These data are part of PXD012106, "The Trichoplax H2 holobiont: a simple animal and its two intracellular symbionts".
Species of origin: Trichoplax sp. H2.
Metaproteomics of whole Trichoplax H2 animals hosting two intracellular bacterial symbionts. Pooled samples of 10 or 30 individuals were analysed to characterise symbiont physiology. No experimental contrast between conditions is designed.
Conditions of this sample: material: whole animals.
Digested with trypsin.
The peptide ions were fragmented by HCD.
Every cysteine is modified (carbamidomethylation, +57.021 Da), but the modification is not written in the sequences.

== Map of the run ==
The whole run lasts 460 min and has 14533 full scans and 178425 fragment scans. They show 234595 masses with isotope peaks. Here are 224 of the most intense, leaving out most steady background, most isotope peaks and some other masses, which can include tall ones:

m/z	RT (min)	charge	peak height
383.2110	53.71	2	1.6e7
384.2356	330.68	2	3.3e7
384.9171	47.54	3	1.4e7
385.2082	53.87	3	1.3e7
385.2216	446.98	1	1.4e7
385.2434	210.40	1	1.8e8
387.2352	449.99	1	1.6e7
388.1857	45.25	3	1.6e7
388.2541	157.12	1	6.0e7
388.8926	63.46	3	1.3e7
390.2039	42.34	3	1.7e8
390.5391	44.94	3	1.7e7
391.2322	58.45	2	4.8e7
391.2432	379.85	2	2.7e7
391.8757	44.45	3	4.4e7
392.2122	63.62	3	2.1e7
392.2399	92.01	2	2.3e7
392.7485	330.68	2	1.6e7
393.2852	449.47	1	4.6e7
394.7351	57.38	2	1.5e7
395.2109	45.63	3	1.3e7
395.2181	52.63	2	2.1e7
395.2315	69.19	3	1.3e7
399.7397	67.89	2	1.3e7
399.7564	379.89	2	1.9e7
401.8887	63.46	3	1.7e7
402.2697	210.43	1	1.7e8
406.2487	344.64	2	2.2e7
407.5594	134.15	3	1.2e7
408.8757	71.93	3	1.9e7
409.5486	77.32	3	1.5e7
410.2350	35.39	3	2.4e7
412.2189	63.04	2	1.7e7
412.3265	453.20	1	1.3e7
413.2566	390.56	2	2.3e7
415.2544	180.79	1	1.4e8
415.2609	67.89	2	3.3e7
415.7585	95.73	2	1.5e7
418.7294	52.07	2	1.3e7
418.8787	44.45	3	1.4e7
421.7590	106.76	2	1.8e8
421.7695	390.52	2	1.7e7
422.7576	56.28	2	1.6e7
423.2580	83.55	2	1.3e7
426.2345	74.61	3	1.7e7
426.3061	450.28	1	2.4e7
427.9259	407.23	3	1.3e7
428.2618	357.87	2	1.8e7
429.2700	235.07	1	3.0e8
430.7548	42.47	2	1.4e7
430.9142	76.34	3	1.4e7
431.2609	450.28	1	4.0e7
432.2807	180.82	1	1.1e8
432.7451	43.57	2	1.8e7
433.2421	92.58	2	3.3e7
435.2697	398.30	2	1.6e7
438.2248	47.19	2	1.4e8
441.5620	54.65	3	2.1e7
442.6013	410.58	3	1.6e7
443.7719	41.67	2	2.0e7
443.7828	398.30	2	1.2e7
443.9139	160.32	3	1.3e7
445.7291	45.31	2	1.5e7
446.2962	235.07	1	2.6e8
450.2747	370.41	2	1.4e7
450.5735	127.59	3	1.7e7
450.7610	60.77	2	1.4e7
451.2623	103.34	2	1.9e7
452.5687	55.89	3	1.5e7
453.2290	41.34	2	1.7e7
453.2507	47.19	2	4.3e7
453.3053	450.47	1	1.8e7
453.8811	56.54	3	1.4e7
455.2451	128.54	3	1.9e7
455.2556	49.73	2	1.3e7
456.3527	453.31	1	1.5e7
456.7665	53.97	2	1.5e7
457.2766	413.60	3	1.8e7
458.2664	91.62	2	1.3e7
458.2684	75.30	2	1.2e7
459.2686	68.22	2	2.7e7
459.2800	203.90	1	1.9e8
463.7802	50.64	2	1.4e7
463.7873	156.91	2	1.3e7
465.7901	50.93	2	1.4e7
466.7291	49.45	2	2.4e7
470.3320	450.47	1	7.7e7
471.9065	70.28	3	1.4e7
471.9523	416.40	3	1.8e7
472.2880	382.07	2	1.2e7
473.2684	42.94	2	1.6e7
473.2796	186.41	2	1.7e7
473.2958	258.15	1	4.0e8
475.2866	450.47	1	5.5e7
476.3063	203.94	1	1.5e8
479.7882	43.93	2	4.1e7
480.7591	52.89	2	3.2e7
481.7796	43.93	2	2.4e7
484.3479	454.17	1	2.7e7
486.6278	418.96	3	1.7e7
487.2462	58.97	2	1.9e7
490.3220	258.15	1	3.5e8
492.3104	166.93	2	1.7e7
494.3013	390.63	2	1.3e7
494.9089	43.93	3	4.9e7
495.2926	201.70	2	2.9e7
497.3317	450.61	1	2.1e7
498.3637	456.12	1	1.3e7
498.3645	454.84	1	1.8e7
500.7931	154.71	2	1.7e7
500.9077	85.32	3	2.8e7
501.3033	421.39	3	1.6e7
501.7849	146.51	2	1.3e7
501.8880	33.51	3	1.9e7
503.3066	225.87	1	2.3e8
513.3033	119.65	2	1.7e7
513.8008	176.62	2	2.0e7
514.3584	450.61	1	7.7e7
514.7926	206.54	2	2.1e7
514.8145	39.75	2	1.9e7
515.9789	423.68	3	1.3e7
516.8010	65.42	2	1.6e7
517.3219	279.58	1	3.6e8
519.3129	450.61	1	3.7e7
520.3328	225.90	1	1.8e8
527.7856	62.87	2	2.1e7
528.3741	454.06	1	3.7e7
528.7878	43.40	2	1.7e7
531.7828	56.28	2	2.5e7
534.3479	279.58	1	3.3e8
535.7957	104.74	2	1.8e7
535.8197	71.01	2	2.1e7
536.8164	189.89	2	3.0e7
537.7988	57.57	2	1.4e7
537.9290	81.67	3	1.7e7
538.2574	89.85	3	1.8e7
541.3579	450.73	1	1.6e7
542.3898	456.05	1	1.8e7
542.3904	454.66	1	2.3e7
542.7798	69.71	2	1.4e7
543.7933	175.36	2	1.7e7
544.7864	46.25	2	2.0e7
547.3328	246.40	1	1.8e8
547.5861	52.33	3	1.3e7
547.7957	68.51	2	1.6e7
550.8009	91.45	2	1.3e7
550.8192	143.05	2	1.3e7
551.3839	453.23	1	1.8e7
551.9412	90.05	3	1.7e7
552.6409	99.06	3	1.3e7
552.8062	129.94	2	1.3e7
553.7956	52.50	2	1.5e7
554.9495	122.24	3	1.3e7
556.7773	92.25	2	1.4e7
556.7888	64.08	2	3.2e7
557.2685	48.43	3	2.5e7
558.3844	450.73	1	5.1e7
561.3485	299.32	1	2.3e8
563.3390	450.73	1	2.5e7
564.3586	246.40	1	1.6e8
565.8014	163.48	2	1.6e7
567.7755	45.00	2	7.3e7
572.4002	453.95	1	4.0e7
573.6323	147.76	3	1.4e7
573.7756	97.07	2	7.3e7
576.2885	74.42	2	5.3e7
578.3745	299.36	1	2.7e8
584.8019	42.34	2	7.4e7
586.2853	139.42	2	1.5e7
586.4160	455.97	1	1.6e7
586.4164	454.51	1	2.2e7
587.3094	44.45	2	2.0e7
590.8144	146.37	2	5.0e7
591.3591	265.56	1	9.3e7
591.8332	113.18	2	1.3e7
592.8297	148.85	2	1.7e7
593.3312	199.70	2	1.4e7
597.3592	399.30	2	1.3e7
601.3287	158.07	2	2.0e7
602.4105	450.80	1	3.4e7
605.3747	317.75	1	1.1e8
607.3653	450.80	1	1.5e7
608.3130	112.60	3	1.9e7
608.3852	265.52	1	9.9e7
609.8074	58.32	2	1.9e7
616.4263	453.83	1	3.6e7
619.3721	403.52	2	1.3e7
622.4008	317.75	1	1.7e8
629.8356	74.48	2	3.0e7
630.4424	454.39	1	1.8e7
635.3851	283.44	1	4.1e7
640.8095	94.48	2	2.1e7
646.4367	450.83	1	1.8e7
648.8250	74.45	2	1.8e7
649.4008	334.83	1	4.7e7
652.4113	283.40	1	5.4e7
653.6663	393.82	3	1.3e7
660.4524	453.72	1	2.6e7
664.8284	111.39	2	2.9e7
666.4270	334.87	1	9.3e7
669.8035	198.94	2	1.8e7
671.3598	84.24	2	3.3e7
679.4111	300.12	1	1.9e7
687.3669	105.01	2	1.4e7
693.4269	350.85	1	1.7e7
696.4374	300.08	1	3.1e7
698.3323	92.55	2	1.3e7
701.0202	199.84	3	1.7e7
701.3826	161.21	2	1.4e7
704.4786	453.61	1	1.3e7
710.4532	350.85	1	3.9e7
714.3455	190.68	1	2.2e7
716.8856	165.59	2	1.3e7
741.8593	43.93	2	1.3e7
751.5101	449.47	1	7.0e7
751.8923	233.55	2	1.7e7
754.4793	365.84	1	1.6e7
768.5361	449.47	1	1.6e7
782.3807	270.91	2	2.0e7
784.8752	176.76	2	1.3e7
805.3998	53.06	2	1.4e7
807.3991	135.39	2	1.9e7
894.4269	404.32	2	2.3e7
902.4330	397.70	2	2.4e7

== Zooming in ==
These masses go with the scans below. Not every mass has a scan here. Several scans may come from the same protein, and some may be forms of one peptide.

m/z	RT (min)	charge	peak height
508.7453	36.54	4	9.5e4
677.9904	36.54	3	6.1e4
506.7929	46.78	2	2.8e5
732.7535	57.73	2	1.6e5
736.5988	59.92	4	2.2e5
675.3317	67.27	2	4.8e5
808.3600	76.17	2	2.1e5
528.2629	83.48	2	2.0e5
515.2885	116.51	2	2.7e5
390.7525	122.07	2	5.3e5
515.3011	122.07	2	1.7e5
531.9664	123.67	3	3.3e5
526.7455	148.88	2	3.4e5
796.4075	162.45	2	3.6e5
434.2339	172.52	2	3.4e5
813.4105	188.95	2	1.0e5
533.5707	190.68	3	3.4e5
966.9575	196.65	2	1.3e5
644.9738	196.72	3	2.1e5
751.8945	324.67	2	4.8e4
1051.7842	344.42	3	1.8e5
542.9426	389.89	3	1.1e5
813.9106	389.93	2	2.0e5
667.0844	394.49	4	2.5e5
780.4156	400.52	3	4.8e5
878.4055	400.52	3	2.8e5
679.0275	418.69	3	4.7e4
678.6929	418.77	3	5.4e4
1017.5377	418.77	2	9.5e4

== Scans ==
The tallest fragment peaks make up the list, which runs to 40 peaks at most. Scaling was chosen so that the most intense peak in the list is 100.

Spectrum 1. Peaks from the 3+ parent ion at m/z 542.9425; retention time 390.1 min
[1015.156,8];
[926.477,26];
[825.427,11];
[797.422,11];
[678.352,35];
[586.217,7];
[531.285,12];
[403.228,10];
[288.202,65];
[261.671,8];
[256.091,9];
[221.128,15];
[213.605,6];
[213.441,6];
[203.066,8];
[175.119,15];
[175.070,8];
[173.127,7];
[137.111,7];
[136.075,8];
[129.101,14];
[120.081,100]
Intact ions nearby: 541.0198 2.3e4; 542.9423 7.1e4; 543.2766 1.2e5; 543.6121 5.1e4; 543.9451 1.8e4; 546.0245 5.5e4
Best match: DSAQSLVTFFQDIR [99%]
Protein: Mitochondrial proton/calcium exchanger protein (TRIADDRAFT_60795, B3S8Z2, Trichoplax adhaerens)
Annotation: 120.081 Imm-F, 175.070 a_2, 175.119 y_1, 203.066 b_2, 256.091 b_3-H2O, 288.202 y_2, 403.228 y_3, 531.285 y_4, 678.352 y_5, 825.427 y_6, 926.477 y_7

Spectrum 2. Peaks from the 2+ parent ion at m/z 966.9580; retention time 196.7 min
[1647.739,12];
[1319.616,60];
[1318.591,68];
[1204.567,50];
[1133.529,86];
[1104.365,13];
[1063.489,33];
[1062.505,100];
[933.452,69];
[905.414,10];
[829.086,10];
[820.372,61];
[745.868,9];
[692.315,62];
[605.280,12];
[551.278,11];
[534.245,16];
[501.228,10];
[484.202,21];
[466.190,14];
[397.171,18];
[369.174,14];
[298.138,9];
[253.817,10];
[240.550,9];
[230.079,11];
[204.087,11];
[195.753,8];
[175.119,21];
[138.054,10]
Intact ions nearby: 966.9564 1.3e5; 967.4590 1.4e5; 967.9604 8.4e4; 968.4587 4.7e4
Best match: EGIDSLNAAELQSACQAR [99%]
Protein: Mitochondrial proton/calcium exchanger protein (TRIADDRAFT_60795, B3S8Z2, Trichoplax adhaerens)
Annotation: 175.119 y_1, 397.171 b_4-H2O, 484.202 b_5-H2O, 534.245 y_4, 605.280 y_5, 692.315 y_6, 820.372 y_7, 933.452 y_8, 1062.505 y_9, 1133.529 y_10, 1204.567 y_11, 1318.591 y_12

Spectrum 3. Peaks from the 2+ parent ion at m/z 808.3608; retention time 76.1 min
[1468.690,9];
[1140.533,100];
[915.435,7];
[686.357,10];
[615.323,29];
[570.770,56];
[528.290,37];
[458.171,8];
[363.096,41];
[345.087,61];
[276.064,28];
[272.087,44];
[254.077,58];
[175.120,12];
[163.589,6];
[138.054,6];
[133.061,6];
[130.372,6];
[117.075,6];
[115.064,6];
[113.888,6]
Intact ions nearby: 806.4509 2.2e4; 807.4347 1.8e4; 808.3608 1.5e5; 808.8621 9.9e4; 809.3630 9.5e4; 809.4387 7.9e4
Best match: none found

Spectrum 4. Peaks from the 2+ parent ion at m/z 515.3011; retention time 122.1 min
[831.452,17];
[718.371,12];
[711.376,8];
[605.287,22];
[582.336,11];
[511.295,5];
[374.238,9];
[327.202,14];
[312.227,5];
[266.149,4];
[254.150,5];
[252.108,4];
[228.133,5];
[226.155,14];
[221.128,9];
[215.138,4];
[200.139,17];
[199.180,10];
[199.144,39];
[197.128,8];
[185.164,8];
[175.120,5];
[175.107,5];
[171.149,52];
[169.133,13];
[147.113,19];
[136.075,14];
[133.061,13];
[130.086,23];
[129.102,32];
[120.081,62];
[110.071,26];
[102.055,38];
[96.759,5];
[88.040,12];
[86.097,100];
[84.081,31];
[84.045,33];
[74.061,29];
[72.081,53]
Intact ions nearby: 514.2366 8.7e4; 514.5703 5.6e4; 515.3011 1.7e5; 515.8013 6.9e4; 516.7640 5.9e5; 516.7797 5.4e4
Best match: VVLLGDGTAGK [90%]
Protein: Ras-related protein Rab-28 (TRIADDRAFT_58528, B3S2Y3, Trichoplax adhaerens)
Annotation: 72.081 Imm-V, 74.061 Imm-T, 84.081 Imm-K-NH3, 86.097 Imm-L/I, 88.040 Imm-D, 129.102 y_1-H2O, 130.086 y_1-NH3, 147.113 y_1, 171.149 a_2, 199.144 b_2, 312.227 b_3, 605.287 y_7, 718.371 y_8, 831.452 y_9

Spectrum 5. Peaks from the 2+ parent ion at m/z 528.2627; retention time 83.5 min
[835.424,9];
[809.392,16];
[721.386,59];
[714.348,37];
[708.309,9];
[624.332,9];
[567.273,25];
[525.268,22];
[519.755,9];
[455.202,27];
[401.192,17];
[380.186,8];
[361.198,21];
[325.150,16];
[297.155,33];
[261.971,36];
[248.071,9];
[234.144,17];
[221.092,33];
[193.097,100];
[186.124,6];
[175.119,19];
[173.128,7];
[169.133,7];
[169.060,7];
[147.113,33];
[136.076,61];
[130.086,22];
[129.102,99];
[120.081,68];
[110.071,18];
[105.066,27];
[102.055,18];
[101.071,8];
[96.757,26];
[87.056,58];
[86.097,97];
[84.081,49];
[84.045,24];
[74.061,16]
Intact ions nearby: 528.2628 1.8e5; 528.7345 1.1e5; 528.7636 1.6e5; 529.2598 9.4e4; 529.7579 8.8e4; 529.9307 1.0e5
Best match: GYNPVTNYK [99%]
Protein: Carboxylesterase type B domain-containing protein (TRIADDRAFT_64430, B3SES9, Trichoplax adhaerens)
Annotation: 74.061 Imm-T, 84.081 Imm-K-NH3, 87.056 Imm-N, 129.102 y_1-H2O, 130.086 y_1-NH3, 136.076 Imm-Y, 147.113 y_1, 193.097 a_2, 221.092 b_2, 361.198 y_6^2, 519.755 precursor-NH3^2, 525.268 y_4, 624.332 y_5, 721.386 y_6, 835.424 y_7

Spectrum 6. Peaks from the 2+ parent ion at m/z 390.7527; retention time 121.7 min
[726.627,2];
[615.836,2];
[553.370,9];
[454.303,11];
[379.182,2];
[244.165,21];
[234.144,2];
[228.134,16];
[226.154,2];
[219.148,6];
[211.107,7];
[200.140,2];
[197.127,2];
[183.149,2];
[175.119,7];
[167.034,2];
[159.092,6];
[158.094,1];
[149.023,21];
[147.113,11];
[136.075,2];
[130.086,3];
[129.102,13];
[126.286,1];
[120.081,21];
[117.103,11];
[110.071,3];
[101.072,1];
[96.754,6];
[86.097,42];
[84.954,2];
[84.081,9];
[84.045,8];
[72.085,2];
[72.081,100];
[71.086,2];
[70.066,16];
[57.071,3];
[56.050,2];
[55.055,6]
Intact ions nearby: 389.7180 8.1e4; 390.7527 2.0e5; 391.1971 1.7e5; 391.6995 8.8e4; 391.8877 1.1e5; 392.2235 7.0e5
Best match: VQVPLPK [90%]
Protein: Methylcrotonoyl-CoA carboxylase subunit alpha, mitochondrial (TRIADDRAFT_18834, B3RIZ4, Trichoplax adhaerens)
Annotation: 70.066 Imm-P, 72.081 Imm-V, 84.045 Imm-Q-NH3, 84.081 Imm-K-NH3, 86.097 Imm-L/I, 101.072 Imm-Q, 129.102 y_1-H2O, 130.086 y_1-NH3, 147.113 y_1, 197.127 internal VP, 200.140 a_2, 211.107 b_2-NH3, 226.154 y_2-H2O, 228.134 b_2, 244.165 y_2, 454.303 y_4, 553.370 y_5

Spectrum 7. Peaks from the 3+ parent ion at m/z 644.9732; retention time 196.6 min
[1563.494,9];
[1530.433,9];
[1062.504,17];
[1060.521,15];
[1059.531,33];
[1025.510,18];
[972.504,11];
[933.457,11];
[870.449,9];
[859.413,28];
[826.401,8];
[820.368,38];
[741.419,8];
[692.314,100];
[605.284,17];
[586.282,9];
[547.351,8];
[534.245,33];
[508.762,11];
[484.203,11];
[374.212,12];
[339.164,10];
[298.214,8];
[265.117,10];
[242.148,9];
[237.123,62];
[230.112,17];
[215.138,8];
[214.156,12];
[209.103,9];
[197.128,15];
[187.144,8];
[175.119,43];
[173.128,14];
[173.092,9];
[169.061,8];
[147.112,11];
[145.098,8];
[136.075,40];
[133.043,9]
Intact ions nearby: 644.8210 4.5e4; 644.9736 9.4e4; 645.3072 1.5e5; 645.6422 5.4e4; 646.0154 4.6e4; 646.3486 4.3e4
The same neutral mass as scan 2, at another charge and at about the same time. Shared peaks include that scan's y_1, y_4, y_5, y_6, y_7, y_8 and y_9.
Best match: EGIDSLNAAELQSACQAR [90%]
Protein: Mitochondrial proton/calcium exchanger protein (TRIADDRAFT_60795, B3S8Z2, Trichoplax adhaerens)
Annotation: 133.043 Imm-C(cam), 169.061 b_2-H2O, 175.119 y_1, 214.156 internal LQ-CO, 242.148 internal LQ, 374.212 y_3, 484.203 b_5-H2O, 534.245 y_4, 605.284 y_5, 692.314 y_6, 820.368 y_7, 933.457 y_8, 1062.504 y_9

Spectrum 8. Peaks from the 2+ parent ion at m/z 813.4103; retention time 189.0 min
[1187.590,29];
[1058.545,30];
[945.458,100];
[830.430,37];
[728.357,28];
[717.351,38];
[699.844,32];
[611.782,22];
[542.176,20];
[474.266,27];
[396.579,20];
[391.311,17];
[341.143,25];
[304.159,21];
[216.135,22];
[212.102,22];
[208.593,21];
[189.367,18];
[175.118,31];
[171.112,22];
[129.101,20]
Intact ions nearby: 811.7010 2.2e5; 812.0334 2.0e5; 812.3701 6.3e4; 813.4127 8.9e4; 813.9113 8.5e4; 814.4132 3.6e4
Best match: VAGPNELDLNEGLER [99%]
Protein: Uncharacterized protein (TRIADDRAFT_51344, B3RIJ9, Trichoplax adhaerens)
Annotation: 171.112 b_2, 175.118 y_1, 212.102 internal PN, 304.159 y_2, 341.143 internal PNE, 474.266 y_4, 699.844 y_12^2, 717.351 y_6, 728.357 y_13^2, 830.430 y_7, 945.458 y_8, 1058.545 y_9, 1187.590 y_10

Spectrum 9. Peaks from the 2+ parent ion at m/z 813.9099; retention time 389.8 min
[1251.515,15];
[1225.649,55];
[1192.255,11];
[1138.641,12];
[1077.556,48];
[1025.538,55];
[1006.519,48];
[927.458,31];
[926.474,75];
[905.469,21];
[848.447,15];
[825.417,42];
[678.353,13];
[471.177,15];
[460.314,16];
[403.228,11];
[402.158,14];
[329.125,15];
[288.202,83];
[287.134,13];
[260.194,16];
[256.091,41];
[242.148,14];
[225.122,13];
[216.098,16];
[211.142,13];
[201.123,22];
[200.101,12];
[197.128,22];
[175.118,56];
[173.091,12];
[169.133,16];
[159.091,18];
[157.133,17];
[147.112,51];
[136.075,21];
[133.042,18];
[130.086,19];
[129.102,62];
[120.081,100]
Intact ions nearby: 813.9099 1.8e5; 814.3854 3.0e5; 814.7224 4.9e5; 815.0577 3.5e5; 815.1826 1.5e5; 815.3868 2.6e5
Same neutral mass as scan 1, at another charge and at about the same time. Shared peaks include scan 1's y_1, y_2, y_3, y_5, y_6 and y_7.
Best match: DSAQSLVTFFQDIR [99%]
Protein: Mitochondrial proton/calcium exchanger protein (TRIADDRAFT_60795, B3S8Z2, Trichoplax adhaerens)
Annotation: 120.081 Imm-F, 175.118 y_1, 200.101 internal AQ, 201.123 internal SL, 216.098 internal QS, 256.091 b_3-H2O, 287.134 internal SAQ, 288.202 y_2, 402.158 b_4, 403.228 y_3, 471.177 b_5-H2O, 678.353 y_5, 825.417 y_6, 926.474 y_7, 1025.538 y_8, 1225.649 y_10
Likely interfering peptide: VSCLGVTCDGMAIATGSWDSLLK/3 at m/z 814.39, with 147.112 y_1, 260.194 y_2, 460.314 y_4, 848.447 y_7, 905.469 y_8, 1006.519 y_9, 1077.556 y_10, 1251.515 b_12

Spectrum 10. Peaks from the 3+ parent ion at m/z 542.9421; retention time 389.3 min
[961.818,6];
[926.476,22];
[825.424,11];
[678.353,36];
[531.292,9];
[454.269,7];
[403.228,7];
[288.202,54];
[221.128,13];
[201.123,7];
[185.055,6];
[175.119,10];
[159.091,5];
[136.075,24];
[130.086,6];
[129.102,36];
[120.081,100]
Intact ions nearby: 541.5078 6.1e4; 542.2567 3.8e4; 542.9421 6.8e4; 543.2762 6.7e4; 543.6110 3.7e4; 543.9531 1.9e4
Same neutral mass as scan 9, in a different charge state and at about the same time. Recurring here: that scan's y_1, y_2, y_3, y_5, y_6 and y_7.
Best match: DSAQSLVTFFQDIR [99%]
Protein: Mitochondrial proton/calcium exchanger protein (TRIADDRAFT_60795, B3S8Z2, Trichoplax adhaerens)
Annotation: 120.081 Imm-F, 175.119 y_1, 185.055 b_2-H2O, 201.123 internal SL, 288.202 y_2, 403.228 y_3, 531.292 y_4, 678.353 y_5, 825.424 y_6, 926.476 y_7

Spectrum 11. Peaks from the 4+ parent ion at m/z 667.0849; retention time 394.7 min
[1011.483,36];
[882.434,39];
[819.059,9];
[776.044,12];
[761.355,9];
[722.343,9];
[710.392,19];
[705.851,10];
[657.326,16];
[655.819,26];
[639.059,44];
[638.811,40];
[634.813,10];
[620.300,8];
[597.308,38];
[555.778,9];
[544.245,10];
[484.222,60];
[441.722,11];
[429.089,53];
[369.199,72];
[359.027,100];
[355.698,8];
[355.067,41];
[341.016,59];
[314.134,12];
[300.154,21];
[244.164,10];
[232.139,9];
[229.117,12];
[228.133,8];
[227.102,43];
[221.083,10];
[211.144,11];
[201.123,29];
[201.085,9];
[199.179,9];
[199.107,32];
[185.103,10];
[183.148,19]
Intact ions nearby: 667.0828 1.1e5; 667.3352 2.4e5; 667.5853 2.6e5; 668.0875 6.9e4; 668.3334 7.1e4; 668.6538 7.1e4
Best match: LPESMVDKAGVEVAEVEGDLIDHGR [99%]
Protein: Mitochondrial proton/calcium exchanger protein (TRIADDRAFT_60795, B3S8Z2, Trichoplax adhaerens)
Annotation: 183.148 a_2, 185.103 y_3^2, 199.107 internal PE-CO, 201.085 internal AE, 201.123 internal VE-CO, 211.144 b_2, 227.102 internal PE, 228.133 internal AGV, 229.117 internal VE, 232.139 y_2, 300.154 internal EVA, 314.134 internal PES, 355.698 y_6^2, 369.199 y_3, 441.722 y_8^2, 484.222 y_4, 544.245 internal PESMV, 555.778 y_10^2, 597.308 y_5, 620.300 y_11^2, 638.811 y_24^4, 639.059 y_24^4+i, 655.819 y_12^2, 657.326 b_6, 710.392 y_6, 761.355 y_14-NH3^2, 776.044 y_22^3, 819.059 y_23^3, 882.434 y_8, 1011.483 y_9

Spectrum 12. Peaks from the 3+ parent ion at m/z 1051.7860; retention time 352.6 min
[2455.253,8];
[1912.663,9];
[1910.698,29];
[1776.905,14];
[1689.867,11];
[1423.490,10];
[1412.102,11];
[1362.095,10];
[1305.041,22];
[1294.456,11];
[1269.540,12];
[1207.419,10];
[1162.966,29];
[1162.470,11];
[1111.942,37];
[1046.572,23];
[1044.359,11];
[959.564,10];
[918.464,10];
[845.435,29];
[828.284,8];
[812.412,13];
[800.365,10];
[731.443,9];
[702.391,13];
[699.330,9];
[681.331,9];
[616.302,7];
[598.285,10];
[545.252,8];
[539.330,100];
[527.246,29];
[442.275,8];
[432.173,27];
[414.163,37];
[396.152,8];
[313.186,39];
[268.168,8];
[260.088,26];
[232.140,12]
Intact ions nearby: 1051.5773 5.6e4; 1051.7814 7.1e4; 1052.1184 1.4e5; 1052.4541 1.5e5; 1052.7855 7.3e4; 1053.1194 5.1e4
Best match: unidentified

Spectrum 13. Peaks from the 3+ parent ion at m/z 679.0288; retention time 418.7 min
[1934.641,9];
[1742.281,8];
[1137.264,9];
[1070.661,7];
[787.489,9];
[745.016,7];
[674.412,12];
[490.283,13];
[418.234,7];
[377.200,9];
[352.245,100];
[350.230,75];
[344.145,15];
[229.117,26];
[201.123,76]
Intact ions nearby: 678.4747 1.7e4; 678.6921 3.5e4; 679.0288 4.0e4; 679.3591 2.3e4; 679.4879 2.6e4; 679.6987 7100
Best match: DILDDIYDGQVLAILTEK as its M+1 isotope [90%]
Protein: Calponin-homology (CH) domain-containing protein (TRIADDRAFT_54308, B3RRN7, Trichoplax adhaerens)
Annotation: 201.123 a_2, 229.117 b_2, 344.145 internal LDD, 377.200 y_3, 490.283 y_4, 674.412 y_6, 787.489 y_7

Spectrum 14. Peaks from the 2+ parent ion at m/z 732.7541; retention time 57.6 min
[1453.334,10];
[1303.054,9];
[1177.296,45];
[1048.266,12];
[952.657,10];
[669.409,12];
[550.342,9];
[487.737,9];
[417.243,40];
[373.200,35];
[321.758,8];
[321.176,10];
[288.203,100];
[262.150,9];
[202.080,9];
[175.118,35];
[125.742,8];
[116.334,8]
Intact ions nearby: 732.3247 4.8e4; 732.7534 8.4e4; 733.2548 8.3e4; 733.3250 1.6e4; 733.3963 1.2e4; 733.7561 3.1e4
Best match: no peptide assigned

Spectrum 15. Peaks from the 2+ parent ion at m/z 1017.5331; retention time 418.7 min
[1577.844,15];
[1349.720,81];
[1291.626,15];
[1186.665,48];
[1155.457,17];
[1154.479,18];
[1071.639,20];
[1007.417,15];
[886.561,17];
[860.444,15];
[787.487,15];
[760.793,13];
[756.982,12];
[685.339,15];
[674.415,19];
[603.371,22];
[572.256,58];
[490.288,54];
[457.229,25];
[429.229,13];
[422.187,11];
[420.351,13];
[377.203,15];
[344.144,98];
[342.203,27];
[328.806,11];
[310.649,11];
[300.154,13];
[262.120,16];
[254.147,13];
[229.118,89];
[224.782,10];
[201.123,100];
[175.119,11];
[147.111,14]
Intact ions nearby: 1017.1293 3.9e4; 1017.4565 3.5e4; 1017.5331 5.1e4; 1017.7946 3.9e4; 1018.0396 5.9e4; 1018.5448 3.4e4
Best match: DILDDIYDGQVLAILTEK [99%]
Protein: Calponin-homology (CH) domain-containing protein (TRIADDRAFT_54308, B3RRN7, Trichoplax adhaerens)
Annotation: 147.111 y_1, 201.123 a_2, 229.118 b_2, 342.203 b_3, 344.144 internal LDD, 377.203 y_3, 457.229 b_4, 490.288 y_4, 572.256 b_5, 603.371 y_5, 674.415 y_6, 685.339 b_6, 787.487 y_7, 886.561 y_8, 1071.639 y_10, 1186.665 y_11, 1349.720 y_12, 1577.844 y_14

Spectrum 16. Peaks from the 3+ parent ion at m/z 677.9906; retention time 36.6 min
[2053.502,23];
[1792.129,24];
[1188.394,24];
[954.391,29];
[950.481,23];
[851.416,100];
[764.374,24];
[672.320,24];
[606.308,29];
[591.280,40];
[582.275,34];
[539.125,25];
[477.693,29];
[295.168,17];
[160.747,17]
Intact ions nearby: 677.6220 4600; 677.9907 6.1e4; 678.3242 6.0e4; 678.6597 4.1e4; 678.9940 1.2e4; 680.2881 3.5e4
Best match: HRDEEATDKVSGTPSTSSK [90%]
Protein: THO complex subunit 2 (TRIADDRAFT_56575, B3RYJ0, Trichoplax adhaerens)
Annotation: 477.693 b_8^2, 582.275 b_10-H2O^2, 591.280 b_10^2, 606.308 y_6, 672.320 precursor-NH3^3, 764.374 y_8, 851.416 y_9, 950.481 y_10, 954.391 b_8

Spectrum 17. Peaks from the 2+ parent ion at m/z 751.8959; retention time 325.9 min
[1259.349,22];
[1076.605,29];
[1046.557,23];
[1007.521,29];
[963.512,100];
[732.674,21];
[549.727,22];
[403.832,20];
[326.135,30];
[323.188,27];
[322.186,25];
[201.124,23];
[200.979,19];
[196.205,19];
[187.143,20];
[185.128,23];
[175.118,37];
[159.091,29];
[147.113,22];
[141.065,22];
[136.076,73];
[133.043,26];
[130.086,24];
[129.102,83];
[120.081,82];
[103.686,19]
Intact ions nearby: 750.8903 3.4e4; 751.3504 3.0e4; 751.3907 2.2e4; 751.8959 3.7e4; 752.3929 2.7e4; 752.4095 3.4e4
Best match: no reliable match

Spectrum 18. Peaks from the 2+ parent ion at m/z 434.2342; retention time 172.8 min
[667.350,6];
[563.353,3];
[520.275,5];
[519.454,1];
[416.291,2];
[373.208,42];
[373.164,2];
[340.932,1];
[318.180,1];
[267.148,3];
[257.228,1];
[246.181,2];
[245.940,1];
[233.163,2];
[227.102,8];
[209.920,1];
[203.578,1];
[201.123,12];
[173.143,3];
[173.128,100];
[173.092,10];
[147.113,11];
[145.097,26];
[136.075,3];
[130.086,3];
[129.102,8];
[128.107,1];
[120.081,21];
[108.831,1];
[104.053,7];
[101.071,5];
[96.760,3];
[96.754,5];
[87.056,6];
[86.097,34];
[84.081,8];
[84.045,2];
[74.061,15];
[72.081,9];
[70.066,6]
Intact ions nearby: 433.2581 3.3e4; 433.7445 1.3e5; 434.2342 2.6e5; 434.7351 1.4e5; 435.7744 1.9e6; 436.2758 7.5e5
Best match: SLFFPEK [90%]
Protein: Glutamate--cysteine ligase (TRIADDRAFT_27750, B3S219, Trichoplax adhaerens)
Annotation: 70.066 Imm-P, 84.045 Imm-E-H2O, 84.081 Imm-K-NH3, 86.097 Imm-L/I, 120.081 Imm-F, 129.102 y_1-H2O, 130.086 y_1-NH3, 147.113 y_1, 173.128 a_2, 201.123 b_2, 227.102 internal PE, 373.208 y_3, 520.275 y_4, 667.350 y_5

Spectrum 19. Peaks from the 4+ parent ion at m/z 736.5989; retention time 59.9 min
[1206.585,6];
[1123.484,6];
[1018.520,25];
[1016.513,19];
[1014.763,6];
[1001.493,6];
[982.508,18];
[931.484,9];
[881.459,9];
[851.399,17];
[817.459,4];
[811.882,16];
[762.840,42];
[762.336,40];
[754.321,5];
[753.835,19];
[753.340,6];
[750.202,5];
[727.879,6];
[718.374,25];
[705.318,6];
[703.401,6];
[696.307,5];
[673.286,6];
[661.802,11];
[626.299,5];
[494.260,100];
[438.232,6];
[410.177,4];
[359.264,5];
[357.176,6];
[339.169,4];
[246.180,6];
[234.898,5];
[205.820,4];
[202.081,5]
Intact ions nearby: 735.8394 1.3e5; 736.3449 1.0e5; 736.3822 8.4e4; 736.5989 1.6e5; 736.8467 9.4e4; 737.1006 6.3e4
Best match: ASNKPSEHPTSADSNVNSTSNNDQTLVK as its M+1 isotope [90%]
Protein: THO complex subunit 2 (TRIADDRAFT_56575, B3RYJ0, Trichoplax adhaerens)
Annotation: 246.180 y_2, 357.176 internal PTSA, 359.264 y_3, 661.802 b_13^2, 696.307 b_14-H2O^2, 703.401 y_6, 705.318 b_14^2, 753.340 b_15-H2O^2, 753.835 b_15-NH3^2, 762.336 b_15^2, 762.840 b_15^2+i, 811.882 b_16^2, 851.399 b_8, 931.484 y_8, 1001.493 y_9-NH3, 1018.520 y_9, 1206.585 y_11

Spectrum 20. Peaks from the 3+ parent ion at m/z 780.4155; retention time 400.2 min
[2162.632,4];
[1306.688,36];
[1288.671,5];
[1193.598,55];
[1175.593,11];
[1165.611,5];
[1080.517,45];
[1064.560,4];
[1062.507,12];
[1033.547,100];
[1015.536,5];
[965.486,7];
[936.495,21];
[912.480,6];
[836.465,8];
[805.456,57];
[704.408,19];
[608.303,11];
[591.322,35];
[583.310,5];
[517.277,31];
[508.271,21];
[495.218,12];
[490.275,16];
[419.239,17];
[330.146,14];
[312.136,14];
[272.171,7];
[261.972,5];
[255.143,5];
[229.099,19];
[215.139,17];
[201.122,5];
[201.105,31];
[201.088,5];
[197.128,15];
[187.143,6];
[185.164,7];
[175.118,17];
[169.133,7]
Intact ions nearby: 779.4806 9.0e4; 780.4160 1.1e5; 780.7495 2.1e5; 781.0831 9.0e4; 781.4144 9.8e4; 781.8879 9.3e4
Best match: EITELLHEDIIPMTLTAFPR [99%]
Protein: Glutamate--cysteine ligase (TRIADDRAFT_27750, B3S219, Trichoplax adhaerens)
Annotation: 175.118 y_1, 201.105 internal PM-CO, 215.139 a_2, 229.099 internal PM, 255.143 y_2-NH3, 272.171 y_2, 312.136 internal PMT-H2O, 330.146 internal PMT, 419.239 y_3, 490.275 y_4, 495.218 internal LHED, 508.271 y_9-H2O^2, 517.277 y_9^2, 591.322 y_5, 704.408 y_6, 805.456 y_7, 936.495 y_8, 965.486 b_8, 1015.536 y_9-H2O, 1033.547 y_9, 1062.507 b_9-H2O, 1080.517 b_9, 1165.611 a_10, 1175.593 b_10-H2O, 1193.598 b_10, 1288.671 b_11-H2O, 1306.688 b_11

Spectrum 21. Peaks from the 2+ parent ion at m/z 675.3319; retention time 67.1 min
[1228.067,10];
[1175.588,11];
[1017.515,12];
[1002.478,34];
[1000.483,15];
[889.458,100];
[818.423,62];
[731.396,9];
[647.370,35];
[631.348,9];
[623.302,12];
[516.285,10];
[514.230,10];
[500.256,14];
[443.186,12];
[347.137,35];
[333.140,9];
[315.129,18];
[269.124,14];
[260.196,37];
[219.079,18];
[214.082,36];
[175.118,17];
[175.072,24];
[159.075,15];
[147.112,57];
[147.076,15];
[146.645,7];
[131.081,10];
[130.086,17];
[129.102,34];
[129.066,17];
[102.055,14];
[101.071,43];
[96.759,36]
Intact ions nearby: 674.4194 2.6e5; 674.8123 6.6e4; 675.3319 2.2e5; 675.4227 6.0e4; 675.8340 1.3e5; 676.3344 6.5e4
Best match: SSGTQASNEDIIK [99%]
Protein: Mitochondrial proton/calcium exchanger protein (TRIADDRAFT_60795, B3S8Z2, Trichoplax adhaerens)
Annotation: 101.071 Imm-Q, 102.055 Imm-E, 129.102 y_1-H2O, 130.086 y_1-NH3, 131.081 internal GT-CO, 147.076 a_2, 147.112 y_1, 159.075 internal GT, 175.072 b_2, 214.082 b_3-H2O, 260.196 y_2, 315.129 b_4-H2O, 333.140 b_4, 443.186 b_5-H2O, 500.256 y_9-H2O^2, 514.230 b_6-H2O, 623.302 y_12-NH3^2, 731.396 y_6, 818.423 y_7, 889.458 y_8, 1000.483 y_9-NH3, 1017.515 y_9, 1175.588 y_11

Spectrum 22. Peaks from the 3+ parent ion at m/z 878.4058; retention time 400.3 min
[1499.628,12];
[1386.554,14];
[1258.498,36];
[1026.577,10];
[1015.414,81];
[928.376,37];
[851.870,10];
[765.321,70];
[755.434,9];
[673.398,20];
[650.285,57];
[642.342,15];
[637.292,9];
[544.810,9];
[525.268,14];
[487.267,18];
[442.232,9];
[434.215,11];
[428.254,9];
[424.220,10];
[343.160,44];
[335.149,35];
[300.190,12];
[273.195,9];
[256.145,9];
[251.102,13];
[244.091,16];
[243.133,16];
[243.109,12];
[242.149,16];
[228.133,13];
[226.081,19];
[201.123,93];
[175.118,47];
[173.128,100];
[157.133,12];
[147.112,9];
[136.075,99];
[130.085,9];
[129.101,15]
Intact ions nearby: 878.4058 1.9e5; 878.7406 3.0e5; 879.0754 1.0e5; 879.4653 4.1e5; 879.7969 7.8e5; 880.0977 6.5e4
Best match: SIVQDVLESYLQNESYDSEVCR [99%]
Protein: Uncharacterized protein (TRIADDRAFT_58041, B3S2I8, Trichoplax adhaerens)
Annotation: 136.075 Imm-Y, 173.128 a_2, 175.118 y_1, 201.123 b_2, 228.133 internal VQ, 242.149 internal LQ, 243.109 internal QN, 243.133 internal LE, 244.091 internal QD, 251.102 internal SY, 300.190 b_3, 335.149 y_2, 343.160 internal VQD, 428.254 b_4, 434.215 y_3, 525.268 b_5-H2O, 642.342 b_6, 650.285 y_5, 755.434 b_7, 765.321 y_6, 928.376 y_7, 1015.414 y_8, 1258.498 y_10, 1386.554 y_11, 1499.628 y_12

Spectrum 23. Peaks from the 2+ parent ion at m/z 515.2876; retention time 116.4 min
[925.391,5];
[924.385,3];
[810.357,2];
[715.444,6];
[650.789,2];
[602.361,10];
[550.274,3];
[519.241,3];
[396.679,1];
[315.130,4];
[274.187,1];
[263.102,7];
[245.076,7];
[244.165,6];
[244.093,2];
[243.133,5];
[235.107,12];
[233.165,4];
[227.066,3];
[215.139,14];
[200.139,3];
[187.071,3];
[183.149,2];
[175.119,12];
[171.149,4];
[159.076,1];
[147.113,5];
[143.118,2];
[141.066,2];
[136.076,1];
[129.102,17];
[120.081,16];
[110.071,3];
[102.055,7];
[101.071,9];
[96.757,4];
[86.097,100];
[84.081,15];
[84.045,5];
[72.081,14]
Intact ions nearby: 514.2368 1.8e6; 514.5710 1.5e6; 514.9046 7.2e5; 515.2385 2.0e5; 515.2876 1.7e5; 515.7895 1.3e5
Best match: ADQITNIVR [99%]
Protein: Mitochondrial proton/calcium exchanger protein (TRIADDRAFT_60795, B3S8Z2, Trichoplax adhaerens)
Annotation: 72.081 Imm-V, 84.045 Imm-Q-NH3, 86.097 Imm-L/I, 101.071 Imm-Q, 159.076 a_2, 175.119 y_1, 187.071 b_2, 215.139 internal IT, 244.093 internal DQ, 274.187 y_2, 315.130 b_3, 602.361 y_5, 715.444 y_6

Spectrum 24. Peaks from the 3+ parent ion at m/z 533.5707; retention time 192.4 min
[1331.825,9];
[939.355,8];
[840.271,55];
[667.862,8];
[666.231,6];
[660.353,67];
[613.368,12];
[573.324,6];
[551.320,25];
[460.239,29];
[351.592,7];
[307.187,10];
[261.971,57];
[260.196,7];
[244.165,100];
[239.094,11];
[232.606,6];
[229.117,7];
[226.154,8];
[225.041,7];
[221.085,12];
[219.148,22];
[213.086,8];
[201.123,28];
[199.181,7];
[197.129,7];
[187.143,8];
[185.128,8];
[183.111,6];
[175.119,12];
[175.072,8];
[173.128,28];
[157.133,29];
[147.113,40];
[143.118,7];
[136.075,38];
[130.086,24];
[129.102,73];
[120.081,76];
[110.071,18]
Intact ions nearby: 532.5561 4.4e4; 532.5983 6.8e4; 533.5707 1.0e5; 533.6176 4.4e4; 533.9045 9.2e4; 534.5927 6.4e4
Best match: none found

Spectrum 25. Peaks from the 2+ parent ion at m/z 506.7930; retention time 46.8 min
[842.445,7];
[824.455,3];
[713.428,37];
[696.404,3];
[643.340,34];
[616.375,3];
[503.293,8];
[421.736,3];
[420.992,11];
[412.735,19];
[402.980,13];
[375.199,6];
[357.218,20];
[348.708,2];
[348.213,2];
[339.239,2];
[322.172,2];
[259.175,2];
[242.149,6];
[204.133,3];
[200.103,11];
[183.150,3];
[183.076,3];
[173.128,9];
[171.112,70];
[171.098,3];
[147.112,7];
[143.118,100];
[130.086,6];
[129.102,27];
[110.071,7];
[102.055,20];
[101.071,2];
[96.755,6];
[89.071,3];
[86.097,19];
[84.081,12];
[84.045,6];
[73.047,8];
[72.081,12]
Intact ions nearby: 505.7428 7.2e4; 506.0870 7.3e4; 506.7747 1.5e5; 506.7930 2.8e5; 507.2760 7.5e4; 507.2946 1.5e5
Best match: GLEPLKNNK [99%]
Protein: Glutamate--cysteine ligase (TRIADDRAFT_27750, B3S219, Trichoplax adhaerens)
Annotation: 84.045 Imm-E-H2O, 84.081 Imm-K-NH3, 86.097 Imm-L/I, 102.055 Imm-E, 129.102 y_1-H2O, 130.086 y_1-NH3, 143.118 a_2, 147.112 y_1, 171.112 b_2, 339.239 internal PLK, 348.708 y_6-NH3^2, 357.218 y_6^2, 375.199 y_3, 412.735 y_7-H2O^2, 421.736 y_7^2, 503.293 y_4, 616.375 y_5, 696.404 y_6-NH3, 713.428 y_6, 824.455 y_7-H2O

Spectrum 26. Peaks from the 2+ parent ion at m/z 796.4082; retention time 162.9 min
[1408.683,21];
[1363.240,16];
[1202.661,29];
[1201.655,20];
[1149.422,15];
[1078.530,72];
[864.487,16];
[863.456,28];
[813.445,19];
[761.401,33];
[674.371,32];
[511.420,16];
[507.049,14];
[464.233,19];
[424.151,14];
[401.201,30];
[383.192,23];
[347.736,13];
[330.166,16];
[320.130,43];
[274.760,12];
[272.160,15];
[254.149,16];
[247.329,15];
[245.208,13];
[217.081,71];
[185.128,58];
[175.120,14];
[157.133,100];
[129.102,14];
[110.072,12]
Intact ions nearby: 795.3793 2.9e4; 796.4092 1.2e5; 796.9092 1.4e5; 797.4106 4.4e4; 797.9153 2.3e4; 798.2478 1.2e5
Best match: AISELSETSPLSTEK [99%]
Protein: Mitochondrial proton/calcium exchanger protein (TRIADDRAFT_60795, B3S8Z2, Trichoplax adhaerens)
Annotation: 129.102 y_1-H2O, 157.133 a_2, 185.128 b_2, 217.081 internal SE, 254.149 b_3-H2O, 272.160 b_3, 330.166 internal ISE, 383.192 b_4-H2O, 401.201 b_4, 464.233 y_4, 674.371 y_6, 761.401 y_7, 1078.530 y_10

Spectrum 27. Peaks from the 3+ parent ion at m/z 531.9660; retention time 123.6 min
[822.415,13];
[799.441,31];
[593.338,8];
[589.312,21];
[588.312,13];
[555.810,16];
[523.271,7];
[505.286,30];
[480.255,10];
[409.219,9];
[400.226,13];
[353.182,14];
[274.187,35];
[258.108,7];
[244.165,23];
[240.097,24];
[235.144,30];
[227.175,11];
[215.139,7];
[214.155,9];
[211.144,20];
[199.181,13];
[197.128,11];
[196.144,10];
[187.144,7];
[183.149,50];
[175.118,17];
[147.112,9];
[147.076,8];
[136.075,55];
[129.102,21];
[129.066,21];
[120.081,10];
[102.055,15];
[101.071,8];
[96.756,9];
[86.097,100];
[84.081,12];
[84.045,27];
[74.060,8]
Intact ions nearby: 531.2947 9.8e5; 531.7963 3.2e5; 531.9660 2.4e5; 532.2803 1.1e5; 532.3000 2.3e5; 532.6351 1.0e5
Best match: EQLITPLSNKPEPK [90%]
Protein: BOP1 N-terminal domain-containing protein (TRIADDRAFT_20780, B3RPK2, Trichoplax adhaerens)
Annotation: 74.060 y_1^2, 84.045 Imm-E-H2O, 84.081 Imm-K-NH3, 86.097 Imm-L/I, 101.071 Imm-Q, 102.055 a_1, 129.102 y_1-H2O, 147.112 y_1, 240.097 b_2-H2O, 244.165 y_2, 258.108 b_2, 353.182 b_3-H2O, 505.286 y_9^2, 555.810 y_10^2

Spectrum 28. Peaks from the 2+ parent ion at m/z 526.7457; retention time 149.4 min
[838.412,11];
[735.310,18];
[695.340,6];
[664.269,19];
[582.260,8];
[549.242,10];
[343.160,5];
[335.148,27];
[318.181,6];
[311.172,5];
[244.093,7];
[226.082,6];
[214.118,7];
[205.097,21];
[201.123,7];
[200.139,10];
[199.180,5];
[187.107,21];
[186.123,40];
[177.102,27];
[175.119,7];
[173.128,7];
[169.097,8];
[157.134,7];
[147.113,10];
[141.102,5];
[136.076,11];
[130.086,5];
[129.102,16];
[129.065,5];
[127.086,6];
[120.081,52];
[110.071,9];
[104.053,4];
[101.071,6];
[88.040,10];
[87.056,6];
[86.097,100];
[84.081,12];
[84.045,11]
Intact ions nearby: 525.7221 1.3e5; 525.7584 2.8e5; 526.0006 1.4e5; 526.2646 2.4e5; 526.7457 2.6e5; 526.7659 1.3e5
Best match: GFLADVDCR [99%]
Protein: Glutamate--cysteine ligase (TRIADDRAFT_27750, B3S219, Trichoplax adhaerens)
Annotation: 86.097 Imm-L/I, 88.040 Imm-D, 120.081 Imm-F, 175.119 y_1, 177.102 a_2, 205.097 b_2, 318.181 b_3, 335.148 y_2, 549.242 y_4, 664.269 y_5, 735.310 y_6

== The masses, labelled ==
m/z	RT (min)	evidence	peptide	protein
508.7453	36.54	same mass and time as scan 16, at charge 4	HRDEEATDKVSGTPSTSSK	THO complex subunit 2 (B3RYJ0)
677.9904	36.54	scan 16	HRDEEATDKVSGTPSTSSK	THO complex subunit 2 (B3RYJ0)
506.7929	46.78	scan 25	GLEPLKNNK	Glutamate--cysteine ligase (B3S219)
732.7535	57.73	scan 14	unlabelled	-
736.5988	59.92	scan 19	ASNKPSEHPTSADSNVNSTSNNDQTLVK as its M+1 isotope	THO complex subunit 2 (B3RYJ0)
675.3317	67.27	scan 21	SSGTQASNEDIIK	Mitochondrial proton/calcium exchanger protein (B3S8Z2)
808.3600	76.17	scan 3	unlabelled	-
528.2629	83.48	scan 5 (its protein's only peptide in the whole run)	GYNPVTNYK	Carboxylesterase type B domain-containing protein (B3SES9) (rests on one peptide)
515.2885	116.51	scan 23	ADQITNIVR	Mitochondrial proton/calcium exchanger protein (B3S8Z2)
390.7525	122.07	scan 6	VQVPLPK	Methylcrotonoyl-CoA carboxylase subunit alpha, mitochondrial (B3RIZ4)
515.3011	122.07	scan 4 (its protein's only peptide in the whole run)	VVLLGDGTAGK	Ras-related protein Rab-28 (B3S2Y3) (rests on one peptide)
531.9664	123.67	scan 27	EQLITPLSNKPEPK	BOP1 N-terminal domain-containing protein (B3RPK2)
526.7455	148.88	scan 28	GFLADVDCR	Glutamate--cysteine ligase (B3S219)
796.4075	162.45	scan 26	AISELSETSPLSTEK	Mitochondrial proton/calcium exchanger protein (B3S8Z2)
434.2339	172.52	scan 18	SLFFPEK	Glutamate--cysteine ligase (B3S219)
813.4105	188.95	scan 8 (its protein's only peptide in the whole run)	VAGPNELDLNEGLER	Uncharacterized protein (B3RIJ9) (rests on one peptide)
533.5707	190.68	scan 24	unlabelled	-
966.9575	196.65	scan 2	EGIDSLNAAELQSACQAR	Mitochondrial proton/calcium exchanger protein (B3S8Z2)
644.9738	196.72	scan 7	EGIDSLNAAELQSACQAR	Mitochondrial proton/calcium exchanger protein (B3S8Z2)
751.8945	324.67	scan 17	unlabelled	-
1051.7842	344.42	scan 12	unlabelled	-
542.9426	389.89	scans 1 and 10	DSAQSLVTFFQDIR	Mitochondrial proton/calcium exchanger protein (B3S8Z2)
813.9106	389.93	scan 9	DSAQSLVTFFQDIR	Mitochondrial proton/calcium exchanger protein (B3S8Z2)
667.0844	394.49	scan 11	LPESMVDKAGVEVAEVEGDLIDHGR	Mitochondrial proton/calcium exchanger protein (B3S8Z2)
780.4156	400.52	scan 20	EITELLHEDIIPMTLTAFPR	Glutamate--cysteine ligase (B3S219)
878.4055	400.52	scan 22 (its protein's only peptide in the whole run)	SIVQDVLESYLQNESYDSEVCR	Uncharacterized protein (B3S2I8) (rests on one peptide)
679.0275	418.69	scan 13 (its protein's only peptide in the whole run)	DILDDIYDGQVLAILTEK as its M+1 isotope	Calponin-homology (CH) domain-containing protein (B3RRN7) (rests on one peptide)
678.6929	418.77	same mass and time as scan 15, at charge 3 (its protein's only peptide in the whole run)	DILDDIYDGQVLAILTEK	Calponin-homology (CH) domain-containing protein (B3RRN7) (rests on one peptide)
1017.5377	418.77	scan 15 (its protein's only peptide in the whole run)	DILDDIYDGQVLAILTEK	Calponin-homology (CH) domain-containing protein (B3RRN7) (rests on one peptide)

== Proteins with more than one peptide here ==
- Scans 1, 2, 7, 9, 10, 11, 21, 23 and 26: 6 peptides of Mitochondrial proton/calcium exchanger protein (TRIADDRAFT_60795, B3S8Z2, Trichoplax adhaerens). These scans cover residues 324-350, 408-425, 483-507, 585-599 and 738-746 of its 764 residues.
- Scans 16 and 19: 2 peptides of THO complex subunit 2 (TRIADDRAFT_56575, B3RYJ0, Trichoplax adhaerens). These scans cover residues 1128-1155 and 1274-1292 of its 1975 residues.
- Scans 18, 20, 25 and 28: 4 peptides of Glutamate--cysteine ligase (TRIADDRAFT_27750, B3S219, Trichoplax adhaerens). These scans cover residues 130-149, 172-178, 287-295 and 312-320 of its 629 residues.